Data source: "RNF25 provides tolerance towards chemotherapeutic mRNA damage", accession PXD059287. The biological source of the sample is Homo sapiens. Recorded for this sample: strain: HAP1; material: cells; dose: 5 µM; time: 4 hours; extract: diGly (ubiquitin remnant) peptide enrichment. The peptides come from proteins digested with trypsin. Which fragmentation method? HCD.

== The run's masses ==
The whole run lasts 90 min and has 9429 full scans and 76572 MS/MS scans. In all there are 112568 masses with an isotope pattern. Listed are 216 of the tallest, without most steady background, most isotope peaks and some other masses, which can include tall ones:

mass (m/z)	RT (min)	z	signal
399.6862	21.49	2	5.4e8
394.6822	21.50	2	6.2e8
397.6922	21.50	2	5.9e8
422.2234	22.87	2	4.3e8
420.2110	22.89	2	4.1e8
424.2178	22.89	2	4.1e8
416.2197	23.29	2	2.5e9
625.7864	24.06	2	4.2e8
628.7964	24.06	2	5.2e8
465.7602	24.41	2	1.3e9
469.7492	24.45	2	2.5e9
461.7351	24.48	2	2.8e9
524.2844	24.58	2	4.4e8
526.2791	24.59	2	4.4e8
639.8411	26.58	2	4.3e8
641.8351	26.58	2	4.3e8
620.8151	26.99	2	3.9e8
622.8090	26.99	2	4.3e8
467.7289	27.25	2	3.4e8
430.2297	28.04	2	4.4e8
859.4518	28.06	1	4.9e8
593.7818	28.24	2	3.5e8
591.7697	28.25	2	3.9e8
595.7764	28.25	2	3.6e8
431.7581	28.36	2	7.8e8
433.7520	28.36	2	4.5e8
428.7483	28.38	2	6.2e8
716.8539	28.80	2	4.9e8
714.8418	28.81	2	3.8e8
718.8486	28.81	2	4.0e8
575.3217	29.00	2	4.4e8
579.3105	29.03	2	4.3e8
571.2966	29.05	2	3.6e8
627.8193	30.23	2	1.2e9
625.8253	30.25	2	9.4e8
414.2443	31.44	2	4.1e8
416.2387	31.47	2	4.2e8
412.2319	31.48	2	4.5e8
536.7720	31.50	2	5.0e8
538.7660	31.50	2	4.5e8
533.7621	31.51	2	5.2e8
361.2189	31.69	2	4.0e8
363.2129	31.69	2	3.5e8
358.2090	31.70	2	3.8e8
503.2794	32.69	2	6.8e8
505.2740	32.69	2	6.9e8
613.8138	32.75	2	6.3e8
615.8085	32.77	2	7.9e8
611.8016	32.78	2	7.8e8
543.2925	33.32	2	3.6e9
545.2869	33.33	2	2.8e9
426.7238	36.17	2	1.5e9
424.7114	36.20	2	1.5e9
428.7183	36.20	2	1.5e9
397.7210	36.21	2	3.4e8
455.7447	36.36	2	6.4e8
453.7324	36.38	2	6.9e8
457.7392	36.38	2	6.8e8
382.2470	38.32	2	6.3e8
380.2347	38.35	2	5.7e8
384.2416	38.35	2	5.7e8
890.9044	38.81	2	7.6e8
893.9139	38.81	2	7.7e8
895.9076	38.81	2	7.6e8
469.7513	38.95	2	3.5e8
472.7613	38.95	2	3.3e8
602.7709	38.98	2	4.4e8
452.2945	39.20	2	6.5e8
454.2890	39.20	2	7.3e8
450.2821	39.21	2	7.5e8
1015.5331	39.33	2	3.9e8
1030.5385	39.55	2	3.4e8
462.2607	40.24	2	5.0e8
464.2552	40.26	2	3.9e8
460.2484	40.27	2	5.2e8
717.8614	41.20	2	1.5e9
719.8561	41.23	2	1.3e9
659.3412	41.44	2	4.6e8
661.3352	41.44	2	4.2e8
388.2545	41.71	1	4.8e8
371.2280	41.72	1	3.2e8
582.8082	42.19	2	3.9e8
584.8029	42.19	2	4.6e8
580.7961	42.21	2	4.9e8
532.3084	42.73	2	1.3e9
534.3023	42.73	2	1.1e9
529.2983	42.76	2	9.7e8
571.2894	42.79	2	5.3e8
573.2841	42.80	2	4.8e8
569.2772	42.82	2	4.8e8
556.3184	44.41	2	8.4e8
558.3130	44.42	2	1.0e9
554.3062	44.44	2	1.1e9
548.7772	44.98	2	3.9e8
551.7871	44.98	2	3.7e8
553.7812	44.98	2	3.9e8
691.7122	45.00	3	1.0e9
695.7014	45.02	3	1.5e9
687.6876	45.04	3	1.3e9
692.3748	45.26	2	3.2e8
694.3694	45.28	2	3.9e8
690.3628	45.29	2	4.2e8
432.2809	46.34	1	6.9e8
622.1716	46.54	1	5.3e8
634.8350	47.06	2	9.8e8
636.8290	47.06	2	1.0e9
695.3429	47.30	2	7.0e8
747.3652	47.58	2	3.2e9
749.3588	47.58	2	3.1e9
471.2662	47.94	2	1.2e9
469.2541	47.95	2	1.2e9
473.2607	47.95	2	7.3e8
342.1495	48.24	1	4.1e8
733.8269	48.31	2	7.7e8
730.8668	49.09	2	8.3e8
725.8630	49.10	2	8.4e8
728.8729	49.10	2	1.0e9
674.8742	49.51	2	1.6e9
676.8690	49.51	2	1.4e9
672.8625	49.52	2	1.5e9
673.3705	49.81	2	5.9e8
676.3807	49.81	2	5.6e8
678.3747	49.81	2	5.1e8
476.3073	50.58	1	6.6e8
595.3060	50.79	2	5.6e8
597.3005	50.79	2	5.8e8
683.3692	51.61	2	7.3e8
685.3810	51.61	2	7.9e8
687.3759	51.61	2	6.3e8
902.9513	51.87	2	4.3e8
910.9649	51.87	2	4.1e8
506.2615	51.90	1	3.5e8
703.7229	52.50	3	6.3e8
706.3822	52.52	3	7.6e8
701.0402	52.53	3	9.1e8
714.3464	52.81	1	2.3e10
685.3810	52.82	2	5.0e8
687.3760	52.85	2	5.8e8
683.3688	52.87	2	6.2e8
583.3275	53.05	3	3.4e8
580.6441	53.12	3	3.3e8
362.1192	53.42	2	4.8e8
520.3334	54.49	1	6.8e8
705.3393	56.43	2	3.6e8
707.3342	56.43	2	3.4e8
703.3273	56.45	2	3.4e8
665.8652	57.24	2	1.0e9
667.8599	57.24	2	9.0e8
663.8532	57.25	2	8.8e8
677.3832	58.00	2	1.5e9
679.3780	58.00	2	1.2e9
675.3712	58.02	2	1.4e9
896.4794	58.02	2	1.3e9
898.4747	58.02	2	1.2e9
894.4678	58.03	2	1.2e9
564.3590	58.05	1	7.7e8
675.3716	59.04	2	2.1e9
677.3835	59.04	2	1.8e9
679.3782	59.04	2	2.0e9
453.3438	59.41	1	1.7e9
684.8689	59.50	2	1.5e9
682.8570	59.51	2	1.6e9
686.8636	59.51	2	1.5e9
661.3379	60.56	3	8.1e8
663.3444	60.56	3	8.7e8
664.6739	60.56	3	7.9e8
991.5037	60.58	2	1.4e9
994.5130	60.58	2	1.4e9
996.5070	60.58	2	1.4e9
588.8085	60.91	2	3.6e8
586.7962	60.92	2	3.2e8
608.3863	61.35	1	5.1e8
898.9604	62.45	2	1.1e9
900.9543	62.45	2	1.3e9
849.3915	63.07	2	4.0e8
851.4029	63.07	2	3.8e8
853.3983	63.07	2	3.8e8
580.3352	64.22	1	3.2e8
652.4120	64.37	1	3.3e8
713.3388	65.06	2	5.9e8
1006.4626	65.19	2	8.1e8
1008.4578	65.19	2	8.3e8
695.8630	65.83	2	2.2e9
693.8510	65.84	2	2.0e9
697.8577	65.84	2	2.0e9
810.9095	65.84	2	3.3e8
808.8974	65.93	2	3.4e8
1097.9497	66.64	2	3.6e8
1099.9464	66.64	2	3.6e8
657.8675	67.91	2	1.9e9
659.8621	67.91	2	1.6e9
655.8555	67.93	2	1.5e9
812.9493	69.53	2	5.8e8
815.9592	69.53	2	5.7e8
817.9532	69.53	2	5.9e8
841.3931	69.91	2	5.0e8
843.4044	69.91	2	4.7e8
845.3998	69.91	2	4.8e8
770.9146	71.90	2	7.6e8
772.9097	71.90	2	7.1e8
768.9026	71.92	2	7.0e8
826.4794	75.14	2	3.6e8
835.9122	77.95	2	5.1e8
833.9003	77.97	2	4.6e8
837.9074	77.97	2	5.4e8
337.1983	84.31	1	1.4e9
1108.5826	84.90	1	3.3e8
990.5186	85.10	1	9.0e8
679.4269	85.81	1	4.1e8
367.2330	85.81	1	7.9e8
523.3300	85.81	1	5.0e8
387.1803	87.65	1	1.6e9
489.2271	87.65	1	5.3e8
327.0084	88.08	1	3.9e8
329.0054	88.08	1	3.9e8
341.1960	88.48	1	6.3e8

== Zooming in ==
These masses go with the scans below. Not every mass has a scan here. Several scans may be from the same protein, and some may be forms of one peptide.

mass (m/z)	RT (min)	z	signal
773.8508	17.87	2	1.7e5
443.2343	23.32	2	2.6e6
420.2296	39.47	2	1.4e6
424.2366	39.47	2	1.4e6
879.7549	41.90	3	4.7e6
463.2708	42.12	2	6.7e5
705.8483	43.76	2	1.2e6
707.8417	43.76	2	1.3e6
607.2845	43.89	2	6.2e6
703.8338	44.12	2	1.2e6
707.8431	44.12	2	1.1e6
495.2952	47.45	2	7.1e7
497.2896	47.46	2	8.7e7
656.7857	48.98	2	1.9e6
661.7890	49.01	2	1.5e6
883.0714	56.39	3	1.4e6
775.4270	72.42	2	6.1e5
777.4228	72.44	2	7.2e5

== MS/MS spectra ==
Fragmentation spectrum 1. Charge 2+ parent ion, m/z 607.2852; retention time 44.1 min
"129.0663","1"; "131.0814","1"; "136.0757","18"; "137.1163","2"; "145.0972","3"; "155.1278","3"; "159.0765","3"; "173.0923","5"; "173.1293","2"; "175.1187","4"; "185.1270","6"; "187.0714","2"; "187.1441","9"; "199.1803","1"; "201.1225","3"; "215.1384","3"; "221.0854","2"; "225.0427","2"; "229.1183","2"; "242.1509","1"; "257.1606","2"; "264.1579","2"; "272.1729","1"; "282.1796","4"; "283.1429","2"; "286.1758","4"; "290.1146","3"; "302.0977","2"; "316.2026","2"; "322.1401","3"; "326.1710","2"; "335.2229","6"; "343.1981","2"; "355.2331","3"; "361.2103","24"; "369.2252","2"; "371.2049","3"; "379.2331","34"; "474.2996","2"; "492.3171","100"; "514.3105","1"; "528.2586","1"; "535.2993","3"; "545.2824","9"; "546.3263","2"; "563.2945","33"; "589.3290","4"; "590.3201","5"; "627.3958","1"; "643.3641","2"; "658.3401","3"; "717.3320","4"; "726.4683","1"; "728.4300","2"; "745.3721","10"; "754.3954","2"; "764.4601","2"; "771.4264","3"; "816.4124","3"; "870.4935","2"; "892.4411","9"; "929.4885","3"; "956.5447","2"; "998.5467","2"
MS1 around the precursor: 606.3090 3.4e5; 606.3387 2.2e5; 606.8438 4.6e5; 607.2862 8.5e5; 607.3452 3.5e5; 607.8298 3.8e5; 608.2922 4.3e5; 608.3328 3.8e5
Suggested sequence: TGYFSSTDLGR(+10.01)
ID confidence: moderate, 75%
Other possibilities: something unlisted [very low, 25%]
Fragment assignments:
ion	m/z
a2	131.0814
imm(Y)	136.0757
b2	159.0765
y1	185.1270
y2	242.1509
b3	322.1401
y3	355.2331
y9^2	528.2586
y6	658.3401
y7	745.3721
y8	892.4411

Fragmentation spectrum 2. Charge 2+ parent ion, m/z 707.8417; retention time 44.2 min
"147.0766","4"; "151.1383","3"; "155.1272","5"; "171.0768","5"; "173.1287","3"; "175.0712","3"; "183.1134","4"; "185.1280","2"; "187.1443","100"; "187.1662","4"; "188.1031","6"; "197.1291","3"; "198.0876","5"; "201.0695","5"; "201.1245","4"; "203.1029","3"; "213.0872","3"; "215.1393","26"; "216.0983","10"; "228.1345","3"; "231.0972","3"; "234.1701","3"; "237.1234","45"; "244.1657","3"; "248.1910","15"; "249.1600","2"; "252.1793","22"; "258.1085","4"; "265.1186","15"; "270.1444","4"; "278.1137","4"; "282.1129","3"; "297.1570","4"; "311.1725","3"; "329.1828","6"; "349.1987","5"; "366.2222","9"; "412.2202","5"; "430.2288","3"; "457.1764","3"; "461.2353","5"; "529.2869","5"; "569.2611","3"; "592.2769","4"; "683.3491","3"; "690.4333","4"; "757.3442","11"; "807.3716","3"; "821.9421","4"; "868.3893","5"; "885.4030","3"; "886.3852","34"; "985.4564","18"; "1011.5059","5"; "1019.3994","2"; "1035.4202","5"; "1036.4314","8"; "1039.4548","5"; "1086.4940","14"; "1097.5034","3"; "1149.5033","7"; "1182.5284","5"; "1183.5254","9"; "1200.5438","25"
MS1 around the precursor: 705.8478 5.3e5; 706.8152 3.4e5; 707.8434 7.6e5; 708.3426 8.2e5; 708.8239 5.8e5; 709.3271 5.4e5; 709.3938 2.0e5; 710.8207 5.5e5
Suggested sequence: TLNTVEC[+125.0477]YNPK[+8.0142]
ID confidence: high, 90%
Other possibilities: nothing close
Fragment assignments:
ion	m/z
y1	155.1272
internal-TV-CO	173.1287
internal-TV-H2O	183.1134
a2	187.1443
internal-NT-CO	188.1031
b2-H2O	197.1291
internal-NT-H2O	198.0876
internal-TV	201.1245
b2	215.1393
internal-NT	216.0983
internal-LN	228.1345
y2-H2O	234.1701
y2	252.1793
internal-YN	278.1137
b3-H2O	311.1725
b3	329.1828
y3-NH3	349.1987
y3	366.2222
b4-H2O	412.2202
b4	430.2288
internal-VEC[+125.0477]	457.1764
y4	529.2869
y5	757.3442
b7-H2O	868.3893
y7	985.4564
y8	1086.4940
y9-H2O	1182.5284
y9-NH3	1183.5254
y9	1200.5438

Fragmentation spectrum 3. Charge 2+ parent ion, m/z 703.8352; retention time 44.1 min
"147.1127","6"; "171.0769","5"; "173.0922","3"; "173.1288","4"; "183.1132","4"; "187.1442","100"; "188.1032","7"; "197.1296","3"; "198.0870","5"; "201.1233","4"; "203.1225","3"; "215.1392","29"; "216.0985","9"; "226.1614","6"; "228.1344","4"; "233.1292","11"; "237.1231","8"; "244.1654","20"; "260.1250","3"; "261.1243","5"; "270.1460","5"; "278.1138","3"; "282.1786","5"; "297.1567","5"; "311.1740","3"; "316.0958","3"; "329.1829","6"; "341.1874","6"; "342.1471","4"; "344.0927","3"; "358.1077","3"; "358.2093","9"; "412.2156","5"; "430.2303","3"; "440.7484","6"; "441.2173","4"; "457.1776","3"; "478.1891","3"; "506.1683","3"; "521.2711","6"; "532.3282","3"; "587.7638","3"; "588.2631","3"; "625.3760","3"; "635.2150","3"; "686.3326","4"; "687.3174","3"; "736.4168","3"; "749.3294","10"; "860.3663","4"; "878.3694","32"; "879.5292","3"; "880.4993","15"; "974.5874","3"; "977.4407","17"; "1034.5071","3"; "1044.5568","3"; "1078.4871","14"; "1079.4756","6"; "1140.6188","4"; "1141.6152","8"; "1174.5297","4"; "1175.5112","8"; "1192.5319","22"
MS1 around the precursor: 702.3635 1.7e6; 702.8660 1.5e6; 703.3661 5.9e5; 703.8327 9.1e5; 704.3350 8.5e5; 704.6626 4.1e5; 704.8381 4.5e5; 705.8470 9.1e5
Against scan 2, this peptide measures about 8.01 Da lighter. Recurring here: scan 2's b2, b3 and b4. Shifted by that mass: that scan's y1 to 147.1127, y2 to 244.1654, y3 to 358.2093, y4 to 521.2711, y5 to 749.3294.
Suggested sequence: TLNTVEC[+125.0477]YNPK
ID confidence: high, 90%
Other possibilities: nothing close
Fragment assignments:
ion	m/z
y1	147.1127
internal-TV-CO	173.1288
internal-TV-H2O	183.1132
a2	187.1442
internal-NT-CO	188.1032
b2-H2O	197.1296
internal-NT-H2O	198.0870
internal-TV	201.1233
b2	215.1392
internal-NT	216.0985
internal-LN	228.1344
y2	244.1654
internal-YN	278.1138
b3-H2O	311.1740
b3	329.1829
internal-EC[+125.0477]	358.1077
y3	358.2093
b4-H2O	412.2156
b4	430.2303
internal-VEC[+125.0477]	457.1776
internal-C[+125.0477]YN	506.1683
y4	521.2711
y9-H2O^2	587.7638
y9-H2O^2 M+1	588.2631
internal-EC[+125.0477]YN	635.2150
y5	749.3294
y6-H2O	860.3663
y6	878.3694
y7	977.4407
y8	1078.4871
y9-H2O	1174.5297
y9-NH3	1175.5112
y9	1192.5319

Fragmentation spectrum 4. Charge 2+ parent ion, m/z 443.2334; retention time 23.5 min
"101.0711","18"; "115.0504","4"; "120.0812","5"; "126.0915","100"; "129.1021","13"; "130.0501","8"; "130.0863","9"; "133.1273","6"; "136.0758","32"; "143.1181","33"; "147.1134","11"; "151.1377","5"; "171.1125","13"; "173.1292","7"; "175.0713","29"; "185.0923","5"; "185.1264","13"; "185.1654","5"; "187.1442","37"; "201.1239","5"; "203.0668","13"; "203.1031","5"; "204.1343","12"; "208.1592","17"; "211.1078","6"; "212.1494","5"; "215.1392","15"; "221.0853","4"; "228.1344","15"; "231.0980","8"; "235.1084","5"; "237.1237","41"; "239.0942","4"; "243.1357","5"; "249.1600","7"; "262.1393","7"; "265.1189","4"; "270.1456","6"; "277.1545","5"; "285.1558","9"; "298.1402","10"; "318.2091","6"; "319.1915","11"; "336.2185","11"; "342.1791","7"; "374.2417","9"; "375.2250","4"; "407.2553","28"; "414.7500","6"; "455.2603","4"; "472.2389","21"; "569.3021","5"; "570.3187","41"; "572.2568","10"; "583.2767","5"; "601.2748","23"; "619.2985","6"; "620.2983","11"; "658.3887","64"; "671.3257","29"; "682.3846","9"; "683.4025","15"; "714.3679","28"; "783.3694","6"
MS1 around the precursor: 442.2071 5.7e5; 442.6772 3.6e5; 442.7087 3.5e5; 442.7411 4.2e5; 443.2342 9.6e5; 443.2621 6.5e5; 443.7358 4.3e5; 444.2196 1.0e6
Suggested sequence: DSLYAQGK(+4.03)
ID confidence: very high, 99%
Other possibilities: nothing close
Fragment assignments:
ion	m/z
imm(Q)	101.0711
y1-H2O	133.1273
imm(Y)	136.0758
y1	151.1377
a2	175.0713
b2	203.0668
y4^2	204.1343
y2	208.1592
b3-H2O	298.1402
y3-H2O	318.2091
y3-NH3	319.1915
y3	336.2185
y4	407.2553
y5	570.3187
y6	683.4025

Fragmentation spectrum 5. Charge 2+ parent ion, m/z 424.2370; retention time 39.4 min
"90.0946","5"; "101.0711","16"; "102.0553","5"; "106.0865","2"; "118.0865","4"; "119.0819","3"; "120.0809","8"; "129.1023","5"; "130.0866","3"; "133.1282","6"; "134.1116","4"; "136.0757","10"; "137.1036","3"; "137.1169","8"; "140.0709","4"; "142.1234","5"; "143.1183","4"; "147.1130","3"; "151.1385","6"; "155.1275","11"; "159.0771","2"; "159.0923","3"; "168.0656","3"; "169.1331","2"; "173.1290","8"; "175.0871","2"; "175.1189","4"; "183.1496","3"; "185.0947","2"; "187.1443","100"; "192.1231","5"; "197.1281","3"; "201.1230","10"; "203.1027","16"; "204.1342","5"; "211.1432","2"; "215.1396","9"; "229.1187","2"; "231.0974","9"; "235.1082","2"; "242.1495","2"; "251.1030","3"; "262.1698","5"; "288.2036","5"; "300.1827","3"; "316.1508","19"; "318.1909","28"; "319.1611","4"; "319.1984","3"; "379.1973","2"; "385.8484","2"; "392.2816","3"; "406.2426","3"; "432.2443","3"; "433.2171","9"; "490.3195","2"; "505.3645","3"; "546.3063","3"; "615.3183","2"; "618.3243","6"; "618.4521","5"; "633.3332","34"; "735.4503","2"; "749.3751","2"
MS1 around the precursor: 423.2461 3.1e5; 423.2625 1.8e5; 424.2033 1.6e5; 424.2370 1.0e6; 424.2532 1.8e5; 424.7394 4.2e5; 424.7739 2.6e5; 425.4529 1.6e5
Suggested sequence: TISLDYK(+8.01)
ID confidence: very high, 99%
Other possibilities: nothing close
Fragment assignments:
ion	m/z
imm(Y)	136.0757
y1-H2O	137.1169
y1	155.1275
internal-IS-CO	173.1290
a2	187.1443
b2-H2O	197.1281
internal-IS	201.1230
b2	215.1396
internal-LD	229.1187
y2-H2O	300.1827
internal-SLD	316.1508
y2	318.1909
y3	433.2171
y4	546.3063
y5-H2O	615.3183
y5	633.3332

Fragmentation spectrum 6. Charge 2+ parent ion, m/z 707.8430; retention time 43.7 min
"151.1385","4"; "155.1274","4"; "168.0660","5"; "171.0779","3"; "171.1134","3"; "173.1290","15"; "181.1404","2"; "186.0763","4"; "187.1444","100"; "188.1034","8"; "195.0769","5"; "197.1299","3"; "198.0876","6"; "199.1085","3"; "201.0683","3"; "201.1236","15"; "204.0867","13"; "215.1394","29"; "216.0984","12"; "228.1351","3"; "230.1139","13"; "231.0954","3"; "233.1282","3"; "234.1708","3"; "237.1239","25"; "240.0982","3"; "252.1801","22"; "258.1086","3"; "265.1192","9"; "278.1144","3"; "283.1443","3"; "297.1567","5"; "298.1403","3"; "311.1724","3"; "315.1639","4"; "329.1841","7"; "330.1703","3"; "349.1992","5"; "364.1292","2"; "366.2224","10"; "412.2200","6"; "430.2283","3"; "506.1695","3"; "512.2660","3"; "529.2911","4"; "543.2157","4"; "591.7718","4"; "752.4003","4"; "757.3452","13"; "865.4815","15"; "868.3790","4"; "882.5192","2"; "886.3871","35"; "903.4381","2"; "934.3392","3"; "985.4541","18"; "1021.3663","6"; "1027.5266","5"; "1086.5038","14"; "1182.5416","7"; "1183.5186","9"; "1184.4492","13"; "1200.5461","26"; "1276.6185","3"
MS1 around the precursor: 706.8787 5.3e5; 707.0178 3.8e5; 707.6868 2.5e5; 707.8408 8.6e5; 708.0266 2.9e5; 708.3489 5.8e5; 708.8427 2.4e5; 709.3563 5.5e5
Same precursor as scan 2 and at about the same time. Shared peaks include that scan's b4, y1, y2, y3, y5, y7, y8 and y9.
Suggested sequence: TLNTVEC[+125.0477]YNPK[+8.0142]
ID confidence: high, 90%
Other possibilities: nothing close
Fragment assignments:
ion	m/z
y1	155.1274
internal-TV-CO	173.1290
a2	187.1444
internal-NT-CO	188.1034
b2-H2O	197.1299
internal-NT-H2O	198.0876
internal-TV	201.1236
b2	215.1394
internal-NT	216.0984
internal-LN	228.1351
y2-H2O	234.1708
y2	252.1801
internal-YN	278.1144
internal-NTV-H2O	297.1567
b3-H2O	311.1724
internal-NTV	315.1639
b3	329.1841
y3-NH3	349.1992
y3	366.2224
b4-H2O	412.2200
b4	430.2283
internal-C[+125.0477]YN	506.1695
y9-H2O^2	591.7718
y5	757.3452
b7-H2O	868.3790
y7	985.4541
y8	1086.5038
y9-H2O	1182.5416
y9-NH3	1183.5186
y9	1200.5461

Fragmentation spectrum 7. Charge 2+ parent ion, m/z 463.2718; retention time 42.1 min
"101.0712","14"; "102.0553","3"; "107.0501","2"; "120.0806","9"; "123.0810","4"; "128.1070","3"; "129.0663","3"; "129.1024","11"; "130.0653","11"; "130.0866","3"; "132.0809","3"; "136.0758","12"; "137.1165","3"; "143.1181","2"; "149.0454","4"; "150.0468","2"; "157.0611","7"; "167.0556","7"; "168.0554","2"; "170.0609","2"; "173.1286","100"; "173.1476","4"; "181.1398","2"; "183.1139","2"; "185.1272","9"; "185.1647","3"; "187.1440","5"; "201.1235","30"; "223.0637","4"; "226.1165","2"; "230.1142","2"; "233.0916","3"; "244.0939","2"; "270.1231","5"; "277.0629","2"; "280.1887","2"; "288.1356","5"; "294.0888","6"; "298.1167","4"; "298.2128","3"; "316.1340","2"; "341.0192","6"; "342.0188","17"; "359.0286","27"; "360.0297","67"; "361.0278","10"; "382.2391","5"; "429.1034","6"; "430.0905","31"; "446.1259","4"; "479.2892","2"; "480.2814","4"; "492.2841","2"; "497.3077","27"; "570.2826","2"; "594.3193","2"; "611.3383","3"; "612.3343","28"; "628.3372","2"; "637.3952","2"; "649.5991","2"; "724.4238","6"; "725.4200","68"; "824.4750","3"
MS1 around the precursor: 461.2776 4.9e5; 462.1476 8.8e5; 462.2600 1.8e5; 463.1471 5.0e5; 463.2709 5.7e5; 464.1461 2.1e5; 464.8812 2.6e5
Suggested sequence: TVLDQALR(+10.01)
ID confidence: very high, 99%
Other possibilities: nothing close
Fragment assignments:
ion	m/z
imm(Q)	101.0712
a2	173.1286
b2-H2O	183.1139
y1	185.1272
b2	201.1235
internal-DQ	244.0939
y2	298.2128
y4-NH3	480.2814
y4	497.3077
y5-H2O	594.3193
y5	612.3343
b6	628.3372
y6	725.4200

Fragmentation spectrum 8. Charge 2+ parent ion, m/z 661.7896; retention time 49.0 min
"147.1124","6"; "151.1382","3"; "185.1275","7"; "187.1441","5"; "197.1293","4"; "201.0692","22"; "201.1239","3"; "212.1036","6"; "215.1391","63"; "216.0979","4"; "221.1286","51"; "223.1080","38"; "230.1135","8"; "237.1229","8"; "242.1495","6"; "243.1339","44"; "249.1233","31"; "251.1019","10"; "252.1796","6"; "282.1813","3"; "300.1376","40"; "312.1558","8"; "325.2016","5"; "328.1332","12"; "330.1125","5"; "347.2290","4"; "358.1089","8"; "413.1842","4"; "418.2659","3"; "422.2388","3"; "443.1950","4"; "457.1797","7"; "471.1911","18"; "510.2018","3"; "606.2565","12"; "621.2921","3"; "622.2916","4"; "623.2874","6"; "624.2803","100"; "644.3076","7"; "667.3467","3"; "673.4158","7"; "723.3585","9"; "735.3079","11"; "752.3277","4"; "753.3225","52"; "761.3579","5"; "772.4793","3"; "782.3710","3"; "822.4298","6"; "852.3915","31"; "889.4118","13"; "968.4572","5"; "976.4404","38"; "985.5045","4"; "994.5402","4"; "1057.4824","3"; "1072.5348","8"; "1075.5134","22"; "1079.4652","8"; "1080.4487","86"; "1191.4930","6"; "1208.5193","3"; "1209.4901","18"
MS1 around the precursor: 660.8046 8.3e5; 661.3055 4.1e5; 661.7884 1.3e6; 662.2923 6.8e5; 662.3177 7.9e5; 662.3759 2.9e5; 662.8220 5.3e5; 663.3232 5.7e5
Suggested sequence: LEC[+125.0477]VEPNC[+125.0477]R[+10.0083]
ID confidence: high, 90%
Other possibilities: nothing close
Fragment assignments:
ion	m/z
y1	185.1275
internal-PN	212.1036
a2	215.1391
b2	243.1339
internal-C[+125.0477]V-CO	300.1376
internal-C[+125.0477]V	328.1332
internal-EC[+125.0477]-CO	330.1125
internal-EC[+125.0477]	358.1089
y2	413.1842
a3	443.1950
b3	471.1911
y3-NH3	510.2018
y4	624.2803
y5-H2O	735.3079
y5	753.3225
y6	852.3915
y7	1080.4487
y8	1209.4901

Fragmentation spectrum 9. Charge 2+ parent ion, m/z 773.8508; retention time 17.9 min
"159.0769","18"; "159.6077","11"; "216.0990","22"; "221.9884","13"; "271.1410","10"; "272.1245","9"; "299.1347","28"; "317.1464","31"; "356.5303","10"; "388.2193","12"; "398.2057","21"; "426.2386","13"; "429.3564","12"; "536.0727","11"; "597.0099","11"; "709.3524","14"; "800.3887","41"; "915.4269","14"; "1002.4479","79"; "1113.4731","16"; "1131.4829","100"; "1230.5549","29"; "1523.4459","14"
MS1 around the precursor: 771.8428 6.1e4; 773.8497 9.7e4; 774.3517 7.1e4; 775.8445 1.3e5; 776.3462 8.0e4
Suggested sequence: TGGTVESDGSTESTGR(+6.02)
ID confidence: very high, 99%
Other possibilities: nothing close
Fragment assignments:
ion	m/z
b2	159.0769
b3	216.0990
b4-H2O	299.1347
b4	317.1464
b5-H2O	398.2057
y4	426.2386
y8	800.3887
y9	915.4269
y10	1002.4479
y11-H2O	1113.4731
y11	1131.4829
y12	1230.5549

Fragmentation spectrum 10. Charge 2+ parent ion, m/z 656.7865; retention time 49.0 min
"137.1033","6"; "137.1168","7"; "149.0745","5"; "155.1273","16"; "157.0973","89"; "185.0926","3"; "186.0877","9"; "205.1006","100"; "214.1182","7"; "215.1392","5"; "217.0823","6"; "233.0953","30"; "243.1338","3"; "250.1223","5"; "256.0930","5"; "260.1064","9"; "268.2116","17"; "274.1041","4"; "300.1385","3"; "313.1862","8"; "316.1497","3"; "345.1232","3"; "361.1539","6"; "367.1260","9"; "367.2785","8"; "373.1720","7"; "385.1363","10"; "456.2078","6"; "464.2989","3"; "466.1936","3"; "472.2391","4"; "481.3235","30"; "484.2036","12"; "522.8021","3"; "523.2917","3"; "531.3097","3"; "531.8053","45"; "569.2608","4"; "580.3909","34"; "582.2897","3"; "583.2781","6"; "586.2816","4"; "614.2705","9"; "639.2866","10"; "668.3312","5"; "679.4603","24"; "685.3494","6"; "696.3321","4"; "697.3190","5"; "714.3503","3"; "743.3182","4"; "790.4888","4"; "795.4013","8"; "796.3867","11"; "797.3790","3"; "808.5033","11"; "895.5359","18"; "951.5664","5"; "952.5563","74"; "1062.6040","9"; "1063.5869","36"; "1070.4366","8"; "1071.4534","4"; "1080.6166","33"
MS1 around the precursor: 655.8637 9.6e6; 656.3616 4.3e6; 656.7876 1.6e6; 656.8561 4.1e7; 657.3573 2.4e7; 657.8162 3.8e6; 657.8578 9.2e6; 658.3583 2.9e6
Relative to scan 8, the neutral mass is about 10.01 Da lighter. Shared peaks include scan 8's b2. Shifted by that mass: that scan's y4 to 614.2705, y5 to 743.3182, y7 to 1070.4366.
Suggested sequence: LEC[+125.0477]VEPNC[+125.0477]R
ID confidence: high, 90%
Other possibilities: nothing close
Fragment assignments:
ion	m/z
a2	215.1392
b2	243.1338
y4	614.2705
y5	743.3182
y7	1070.4366

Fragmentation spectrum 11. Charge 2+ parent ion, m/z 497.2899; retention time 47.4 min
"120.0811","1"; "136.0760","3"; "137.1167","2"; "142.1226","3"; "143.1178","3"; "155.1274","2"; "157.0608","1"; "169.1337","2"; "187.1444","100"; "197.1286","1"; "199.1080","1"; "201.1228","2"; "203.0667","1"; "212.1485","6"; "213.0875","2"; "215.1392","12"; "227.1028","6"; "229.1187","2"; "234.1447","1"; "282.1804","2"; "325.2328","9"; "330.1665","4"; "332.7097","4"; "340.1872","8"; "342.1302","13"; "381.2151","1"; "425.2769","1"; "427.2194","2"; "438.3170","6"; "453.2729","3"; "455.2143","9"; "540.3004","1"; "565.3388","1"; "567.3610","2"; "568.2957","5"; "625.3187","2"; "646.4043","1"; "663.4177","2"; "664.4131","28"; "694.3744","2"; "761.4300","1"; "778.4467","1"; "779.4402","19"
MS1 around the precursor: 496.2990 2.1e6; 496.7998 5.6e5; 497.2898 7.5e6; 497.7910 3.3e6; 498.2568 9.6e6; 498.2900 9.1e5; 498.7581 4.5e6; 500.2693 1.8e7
Suggested sequence: TIDPELLGK(+8.01)
ID confidence: very high, 99%
Other possibilities: nothing close
Fragment assignments:
ion	m/z
y1-H2O	137.1167
y1	155.1274
a2	187.1444
b2-H2O	197.1286
internal-PE-CO	199.1080
internal-ID-CO	201.1228
y2	212.1485
internal-DP	213.0875
b2	215.1392
internal-PE	227.1028
internal-ID	229.1187
y3	325.2328
b3	330.1665
y6^2	332.7097
internal-PEL	340.1872
internal-DPE	342.1302
y7-H2O^2	381.2151
b4	427.2194
y4	438.3170
internal-PELL	453.2729
internal-IDPE	455.2143
y5	567.3610
y6-H2O	646.4043
y6	664.4131
y7-H2O	761.4300
y7	779.4402

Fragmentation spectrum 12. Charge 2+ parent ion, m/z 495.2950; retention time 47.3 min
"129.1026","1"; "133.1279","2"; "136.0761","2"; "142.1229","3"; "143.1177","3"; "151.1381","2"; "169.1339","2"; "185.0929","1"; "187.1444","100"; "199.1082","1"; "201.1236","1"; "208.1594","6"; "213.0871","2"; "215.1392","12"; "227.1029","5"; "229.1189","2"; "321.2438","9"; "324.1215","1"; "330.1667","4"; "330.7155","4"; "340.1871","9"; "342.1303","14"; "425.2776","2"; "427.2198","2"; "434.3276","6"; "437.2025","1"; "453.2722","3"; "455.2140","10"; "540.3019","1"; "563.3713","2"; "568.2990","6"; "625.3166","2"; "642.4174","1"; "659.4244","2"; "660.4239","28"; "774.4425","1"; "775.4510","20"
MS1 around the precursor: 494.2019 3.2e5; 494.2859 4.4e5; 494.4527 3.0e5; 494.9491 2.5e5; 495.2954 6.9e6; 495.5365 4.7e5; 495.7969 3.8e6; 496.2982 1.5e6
Relative to scan 11, the neutral mass is about 3.99 Da lighter. Shared peaks include that scan's b2, b3 and b4. Shifted by that mass: that scan's y1 to 151.1381, y2 to 208.1594, y3 to 321.2438, y4 to 434.3276, y5 to 563.3713.
Suggested sequence: TIDPELLGK(+4.03)
ID confidence: very high, 99%
Other possibilities: nothing close
Fragment assignments:
ion	m/z
y1-H2O	133.1279
y1	151.1381
internal-DP-CO	185.0929
a2	187.1444
internal-PE-CO	199.1082
internal-ID-CO	201.1236
y2	208.1594
internal-DP	213.0871
b2	215.1392
internal-PE	227.1029
internal-ID	229.1189
y3	321.2438
internal-DPE-H2O	324.1215
b3	330.1667
y6^2	330.7155
internal-PEL	340.1871
internal-DPE	342.1303
b4	427.2198
y4	434.3276
internal-PELL	453.2722
internal-IDPE	455.2140
y5	563.3713
y6-H2O	642.4174
y6	660.4239
y7	775.4510

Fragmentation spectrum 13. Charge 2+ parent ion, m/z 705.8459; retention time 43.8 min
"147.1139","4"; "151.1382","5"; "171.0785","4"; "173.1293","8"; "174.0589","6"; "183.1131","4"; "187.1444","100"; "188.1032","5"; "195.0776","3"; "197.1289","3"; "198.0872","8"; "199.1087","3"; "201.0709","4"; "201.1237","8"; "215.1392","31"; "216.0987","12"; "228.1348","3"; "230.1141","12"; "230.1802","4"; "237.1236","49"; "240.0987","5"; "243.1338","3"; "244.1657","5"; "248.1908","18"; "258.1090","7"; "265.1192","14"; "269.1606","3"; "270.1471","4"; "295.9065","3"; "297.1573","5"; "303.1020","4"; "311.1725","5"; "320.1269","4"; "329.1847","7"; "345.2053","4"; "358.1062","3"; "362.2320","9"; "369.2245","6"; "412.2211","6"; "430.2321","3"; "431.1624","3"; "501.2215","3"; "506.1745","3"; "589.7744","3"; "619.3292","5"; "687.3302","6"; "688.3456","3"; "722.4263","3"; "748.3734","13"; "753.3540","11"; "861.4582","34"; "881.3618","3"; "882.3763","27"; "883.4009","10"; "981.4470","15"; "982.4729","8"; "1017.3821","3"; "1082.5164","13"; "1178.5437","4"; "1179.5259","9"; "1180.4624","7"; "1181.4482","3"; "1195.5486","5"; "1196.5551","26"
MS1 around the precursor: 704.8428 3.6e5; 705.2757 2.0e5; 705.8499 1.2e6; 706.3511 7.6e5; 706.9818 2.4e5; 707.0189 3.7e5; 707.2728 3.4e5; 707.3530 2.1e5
Relative to scan 3, this peptide measures about 4.02 Da heavier. The peaks in common include scan 3's b2, b3 and b4. Shifted by that mass: scan 3's y1 to 151.1382, y2 to 248.1908, y3 to 362.2320, y5 to 753.3540, y8 to 1082.5164.
Suggested sequence: TLNTVEC[+125.0477]YNPK[+4.0251]
ID confidence: high, 90%
Other possibilities: nothing close
Fragment assignments:
ion	m/z
y1	151.1382
internal-TV-CO	173.1293
internal-TV-H2O	183.1131
a2	187.1444
internal-NT-CO	188.1032
b2-H2O	197.1289
internal-NT-H2O	198.0872
internal-TV	201.1237
b2	215.1392
internal-NT	216.0987
internal-LN	228.1348
y2-H2O	230.1802
y2	248.1908
b3-H2O	311.1725
b3	329.1847
y3-NH3	345.2053
internal-EC[+125.0477]	358.1062
y3	362.2320
b4-H2O	412.2211
b4	430.2321
internal-C[+125.0477]YN	506.1745
y9-H2O^2	589.7744
y5	753.3540
y8	1082.5164
y9-H2O	1178.5437
y9-NH3	1179.5259
y9	1196.5551

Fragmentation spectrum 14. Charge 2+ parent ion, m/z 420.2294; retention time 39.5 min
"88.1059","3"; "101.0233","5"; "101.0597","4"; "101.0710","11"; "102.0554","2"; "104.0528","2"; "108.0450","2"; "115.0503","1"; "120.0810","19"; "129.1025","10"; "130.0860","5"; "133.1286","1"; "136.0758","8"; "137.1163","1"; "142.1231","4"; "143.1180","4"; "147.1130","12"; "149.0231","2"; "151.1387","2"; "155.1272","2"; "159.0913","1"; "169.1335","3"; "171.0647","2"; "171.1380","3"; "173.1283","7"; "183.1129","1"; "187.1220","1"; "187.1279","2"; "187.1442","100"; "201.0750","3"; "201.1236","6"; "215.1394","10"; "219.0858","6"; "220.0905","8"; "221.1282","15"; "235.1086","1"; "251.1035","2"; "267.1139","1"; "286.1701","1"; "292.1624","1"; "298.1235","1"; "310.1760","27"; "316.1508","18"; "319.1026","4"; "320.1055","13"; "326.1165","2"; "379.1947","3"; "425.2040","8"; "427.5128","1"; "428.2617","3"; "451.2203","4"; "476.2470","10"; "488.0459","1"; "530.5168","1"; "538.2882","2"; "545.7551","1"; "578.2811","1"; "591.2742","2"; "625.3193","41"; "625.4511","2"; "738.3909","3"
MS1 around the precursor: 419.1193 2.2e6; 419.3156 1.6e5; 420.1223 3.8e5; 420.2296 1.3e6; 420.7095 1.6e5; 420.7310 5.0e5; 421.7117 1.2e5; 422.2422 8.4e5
Compared with scan 5, the neutral mass is about 8.02 Da lighter. Recurring here: that scan's b2. Shifted by that mass: that scan's y1 to 147.1130, y2 to 310.1760, y3 to 425.2040, y4 to 538.2882, y5 to 625.3193.
Suggested sequence: TISLDYK
ID confidence: very high, 99%
Other possibilities: nothing close
Fragment assignments:
ion	m/z
y1-H2O	129.1025
y1-NH3	130.0860
imm(Y)	136.0758
y1	147.1130
internal-IS-CO	173.1283
internal-IS-H2O	183.1129
a2	187.1442
internal-IS	201.1236
b2	215.1394
y2	310.1760
internal-SLD	316.1508
y3	425.2040
y4	538.2882
y5	625.3193

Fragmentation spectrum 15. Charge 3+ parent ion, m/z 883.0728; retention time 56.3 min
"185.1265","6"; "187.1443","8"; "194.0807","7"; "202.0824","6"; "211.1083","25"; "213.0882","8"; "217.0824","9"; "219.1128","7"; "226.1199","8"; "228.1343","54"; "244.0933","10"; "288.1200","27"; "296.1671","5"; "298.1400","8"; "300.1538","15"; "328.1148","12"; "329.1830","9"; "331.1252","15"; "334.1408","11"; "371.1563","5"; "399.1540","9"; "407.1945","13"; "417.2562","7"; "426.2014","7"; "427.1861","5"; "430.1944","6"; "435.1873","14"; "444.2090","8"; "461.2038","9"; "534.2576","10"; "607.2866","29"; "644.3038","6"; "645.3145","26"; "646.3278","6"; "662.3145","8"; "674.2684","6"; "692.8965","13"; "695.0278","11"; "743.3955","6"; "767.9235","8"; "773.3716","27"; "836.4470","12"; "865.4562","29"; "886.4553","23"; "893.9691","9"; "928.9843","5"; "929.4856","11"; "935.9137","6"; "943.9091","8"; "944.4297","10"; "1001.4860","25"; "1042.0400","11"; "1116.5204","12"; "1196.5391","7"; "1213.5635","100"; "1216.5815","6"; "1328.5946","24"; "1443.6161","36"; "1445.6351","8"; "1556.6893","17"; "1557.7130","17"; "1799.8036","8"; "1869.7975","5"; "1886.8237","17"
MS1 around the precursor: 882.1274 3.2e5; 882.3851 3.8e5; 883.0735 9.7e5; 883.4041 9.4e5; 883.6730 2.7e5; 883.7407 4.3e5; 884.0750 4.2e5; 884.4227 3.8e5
Suggested sequence: VQTDAFVSNELDDPDDLQC[+125.0477]K[+114.0429]R
ID confidence: high, 90%
Other possibilities: nothing close
Fragment assignments:
ion	m/z
internal-SN	202.0824
b2-NH3	211.1083
internal-DP	213.0882
internal-TD	217.0824
internal-AF	219.1128
b2	228.1343
internal-NE	244.0933
internal-TDA	288.1200
internal-DDP	328.1148
b3	329.1830
internal-SNE	331.1252
internal-DAF	334.1408
y2	417.2562
b4-H2O	426.2014
b4-NH3	427.1861
internal-VSNE	430.1944
internal-TDAF	435.1873
b4	444.2090
y8^2	607.2866
b6-H2O	644.3038
y3	645.3145
b6	662.3145
y4	773.3716
y5	886.4553
y14^2	943.9091
y6	1001.4860
y7	1116.5204
y8-NH3	1196.5391
y8	1213.5635
y9	1328.5946
y10	1443.6161
y11	1556.6893
y13	1799.8036
y14-NH3	1869.7975
y14	1886.8237

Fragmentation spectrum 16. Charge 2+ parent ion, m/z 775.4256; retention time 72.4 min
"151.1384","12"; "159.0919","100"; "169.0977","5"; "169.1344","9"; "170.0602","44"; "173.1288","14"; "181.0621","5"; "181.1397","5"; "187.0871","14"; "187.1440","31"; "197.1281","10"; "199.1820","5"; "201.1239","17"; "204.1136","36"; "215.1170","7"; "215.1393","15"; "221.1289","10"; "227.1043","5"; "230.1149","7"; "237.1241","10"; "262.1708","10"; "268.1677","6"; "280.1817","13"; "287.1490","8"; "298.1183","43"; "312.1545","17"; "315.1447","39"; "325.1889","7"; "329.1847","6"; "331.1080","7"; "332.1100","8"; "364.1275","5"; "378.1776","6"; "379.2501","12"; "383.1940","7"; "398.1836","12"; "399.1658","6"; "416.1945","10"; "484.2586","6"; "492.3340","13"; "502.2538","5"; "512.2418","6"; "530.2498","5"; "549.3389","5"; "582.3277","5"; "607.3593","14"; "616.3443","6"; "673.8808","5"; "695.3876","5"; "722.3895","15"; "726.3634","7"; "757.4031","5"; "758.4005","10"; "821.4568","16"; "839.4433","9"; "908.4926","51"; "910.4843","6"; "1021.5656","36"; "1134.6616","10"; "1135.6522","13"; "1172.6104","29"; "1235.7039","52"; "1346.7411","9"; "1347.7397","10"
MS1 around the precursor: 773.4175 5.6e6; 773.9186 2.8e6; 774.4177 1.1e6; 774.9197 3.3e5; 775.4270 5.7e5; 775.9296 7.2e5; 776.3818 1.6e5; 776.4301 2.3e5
Suggested sequence: WQTLLSVDDLVEK(+4.03)
ID confidence: very high, 99%
Other possibilities: nothing close
Fragment assignments:
ion	m/z
y1	151.1384
imm(W)	159.0919
internal-LS-CO	173.1288
internal-TL-CO	187.1440
internal-TL-H2O	197.1281
internal-LS	201.1239
internal-TL	215.1393
internal-QT	230.1149
y2-H2O	262.1708
y2	280.1817
a2	287.1490
b2-NH3	298.1183
b2	315.1447
y3	379.2501
b3-H2O	398.1836
b3-NH3	399.1658
b3	416.1945
y4	492.3340
y5	607.3593
y6	722.3895
y7	821.4568
y8	908.4926
y9	1021.5656
y10	1134.6616
y11	1235.7039
y12-NH3	1346.7411
y12-NH3 M+1	1347.7397

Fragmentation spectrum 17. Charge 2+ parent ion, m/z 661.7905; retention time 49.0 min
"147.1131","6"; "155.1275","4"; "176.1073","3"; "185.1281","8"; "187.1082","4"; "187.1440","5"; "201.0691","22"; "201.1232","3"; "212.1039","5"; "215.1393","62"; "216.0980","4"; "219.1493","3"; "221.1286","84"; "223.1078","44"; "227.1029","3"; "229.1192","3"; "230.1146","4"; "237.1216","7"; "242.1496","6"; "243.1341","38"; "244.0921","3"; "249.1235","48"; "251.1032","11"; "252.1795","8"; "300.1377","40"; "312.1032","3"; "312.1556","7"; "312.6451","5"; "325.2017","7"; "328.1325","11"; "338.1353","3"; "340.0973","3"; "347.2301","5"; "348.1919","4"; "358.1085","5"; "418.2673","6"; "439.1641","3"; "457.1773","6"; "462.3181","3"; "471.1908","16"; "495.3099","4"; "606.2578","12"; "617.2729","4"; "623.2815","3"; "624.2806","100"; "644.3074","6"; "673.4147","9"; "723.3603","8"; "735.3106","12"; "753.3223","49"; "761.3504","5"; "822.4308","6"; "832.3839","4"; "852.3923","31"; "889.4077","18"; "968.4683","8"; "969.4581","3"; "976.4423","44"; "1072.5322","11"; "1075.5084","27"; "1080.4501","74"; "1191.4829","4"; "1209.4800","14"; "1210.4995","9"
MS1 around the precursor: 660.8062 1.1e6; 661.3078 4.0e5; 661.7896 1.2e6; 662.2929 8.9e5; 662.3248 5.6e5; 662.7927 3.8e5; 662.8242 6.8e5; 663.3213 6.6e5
The same precursor as scan 8 and at about the same time. Recurring here: scan 8's b2, b3, y1, y4, y5, y6 and y7.
Suggested sequence: LEC[+125.0477]VEPNC[+125.0477]R[+10.0083]
ID confidence: high, 90%
Other possibilities: nothing close
Fragment assignments:
ion	m/z
y1	185.1281
internal-VE-CO	201.1232
internal-PN	212.1039
a2	215.1393
internal-EP	227.1029
internal-VE	229.1192
b2	243.1341
internal-C[+125.0477]V-CO	300.1377
y4^2	312.6451
internal-C[+125.0477]V	328.1325
internal-EC[+125.0477]-H2O	340.0973
internal-EC[+125.0477]	358.1085
internal-EC[+125.0477]V-H2O	439.1641
internal-EC[+125.0477]V	457.1773
b3	471.1908
y4	624.2806
y5-H2O	735.3106
y5	753.3223
y6	852.3923
y7	1080.4501
y8-H2O	1191.4829

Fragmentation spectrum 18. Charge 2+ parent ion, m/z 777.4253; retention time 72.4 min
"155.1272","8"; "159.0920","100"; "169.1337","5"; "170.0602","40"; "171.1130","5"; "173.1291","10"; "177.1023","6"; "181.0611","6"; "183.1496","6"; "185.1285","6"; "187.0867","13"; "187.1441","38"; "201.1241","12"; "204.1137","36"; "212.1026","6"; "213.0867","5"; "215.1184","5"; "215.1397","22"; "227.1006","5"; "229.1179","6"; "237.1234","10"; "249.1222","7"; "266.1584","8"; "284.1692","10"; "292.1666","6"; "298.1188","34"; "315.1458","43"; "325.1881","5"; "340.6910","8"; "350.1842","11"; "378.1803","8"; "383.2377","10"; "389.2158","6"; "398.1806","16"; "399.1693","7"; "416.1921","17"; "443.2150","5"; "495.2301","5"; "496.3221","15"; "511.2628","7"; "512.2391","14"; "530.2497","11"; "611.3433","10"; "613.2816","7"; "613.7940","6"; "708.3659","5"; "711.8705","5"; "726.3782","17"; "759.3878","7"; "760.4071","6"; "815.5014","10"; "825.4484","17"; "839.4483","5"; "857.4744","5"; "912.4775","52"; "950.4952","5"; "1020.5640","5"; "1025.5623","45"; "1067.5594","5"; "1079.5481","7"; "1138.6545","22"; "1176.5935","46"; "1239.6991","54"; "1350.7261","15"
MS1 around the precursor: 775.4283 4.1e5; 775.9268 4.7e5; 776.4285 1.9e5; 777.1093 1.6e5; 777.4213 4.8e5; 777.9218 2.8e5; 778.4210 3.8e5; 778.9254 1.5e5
Relative to scan 16, the neutral mass is about 4.00 Da heavier. The peaks in common include scan 16's b2 and b3. Moved by the same mass: that scan's y4 to 496.3221, y6 to 726.3782, y7 to 825.4484, y8 to 912.4775, y9 to 1025.5623.
Suggested sequence: WQTLLSVDDLVEK(+8.01)
ID confidence: high, 90%
Other possibilities: nothing close
Fragment assignments:
ion	m/z
y1	155.1272
imm(W)	159.0920
internal-LS-CO	173.1291
internal-TL-CO	187.1441
internal-LS	201.1241
internal-TL	215.1397
internal-DL	229.1179
y2-H2O	266.1584
y2	284.1692
b2-NH3	298.1188
b2	315.1458
y3	383.2377
b3-H2O	398.1806
b3-NH3	399.1693
b3	416.1921
internal-VDDL	443.2150
y4	496.3221
b4-H2O	511.2628
y5	611.3433
y6-H2O	708.3659
y6	726.3782
y7	825.4484
y8	912.4775
y9	1025.5623
y10	1138.6545
y11	1239.6991
y12-NH3	1350.7261

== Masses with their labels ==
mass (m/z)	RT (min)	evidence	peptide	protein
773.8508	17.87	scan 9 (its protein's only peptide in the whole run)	TGGTVESDGSTESTGR(+6.02)	TNRC6A (rests on one peptide)
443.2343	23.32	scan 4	DSLYAQGK(+4.03)	RPL36A
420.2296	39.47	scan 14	TISLDYK	ASCC3
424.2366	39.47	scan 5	TISLDYK(+8.01)	ASCC3
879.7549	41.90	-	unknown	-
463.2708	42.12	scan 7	TVLDQALR(+10.01)	ASCC3
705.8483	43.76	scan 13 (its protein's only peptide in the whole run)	TLNTVEC[+125.0477]YNPK[+4.0251]	KLHL5 (or a close relative) (rests on one peptide)
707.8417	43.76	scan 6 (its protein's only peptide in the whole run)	TLNTVEC[+125.0477]YNPK[+8.0142]	KLHL5 (or a close relative) (rests on one peptide)
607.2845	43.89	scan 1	TGYFSSTDLGR(+10.01) (uncertain)	ASCC3, if the peptide is right
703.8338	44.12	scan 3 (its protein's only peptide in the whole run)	TLNTVEC[+125.0477]YNPK	KLHL5 (or a close relative) (rests on one peptide)
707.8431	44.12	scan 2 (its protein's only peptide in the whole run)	TLNTVEC[+125.0477]YNPK[+8.0142]	KLHL5 (or a close relative) (rests on one peptide)
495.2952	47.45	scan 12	TIDPELLGK(+4.03)	GNS
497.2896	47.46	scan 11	TIDPELLGK(+8.01)	GNS
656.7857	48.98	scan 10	LEC[+125.0477]VEPNC[+125.0477]R	RPL36A (or a close relative)
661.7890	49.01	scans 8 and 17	LEC[+125.0477]VEPNC[+125.0477]R[+10.0083]	RPL36A (or a close relative)
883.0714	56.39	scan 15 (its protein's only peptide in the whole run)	VQTDAFVSNELDDPDDLQC[+125.0477]K[+114.0429]R	EIF2B4 (rests on one peptide)
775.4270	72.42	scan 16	WQTLLSVDDLVEK(+4.03)	GNS
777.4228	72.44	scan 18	WQTLLSVDDLVEK(+8.01)	GNS

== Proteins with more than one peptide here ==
- Scans 4, 8, 10 and 17: 2 peptides of Large ribosomal subunit protein eL42 (RPL36A, P83881). These scans cover residues 31-38 and 70-78 of its 106 residues. 1 of the peptides could also come from a close relative.
- Scans 5, 7 and 14: 2 peptides of Activating signal cointegrator 1 complex subunit 3 (ASCC3, Q8N3C0). These scans cover residues 191-197 and 1915-1922 of its 2202 residues. Scan 1 may belong here too.
- Scans 11, 12, 16 and 18: 2 peptides of N-acetylglucosamine-6-sulfatase (GNS, P15586). These scans cover residues 293-305 and 494-502 of its 552 residues.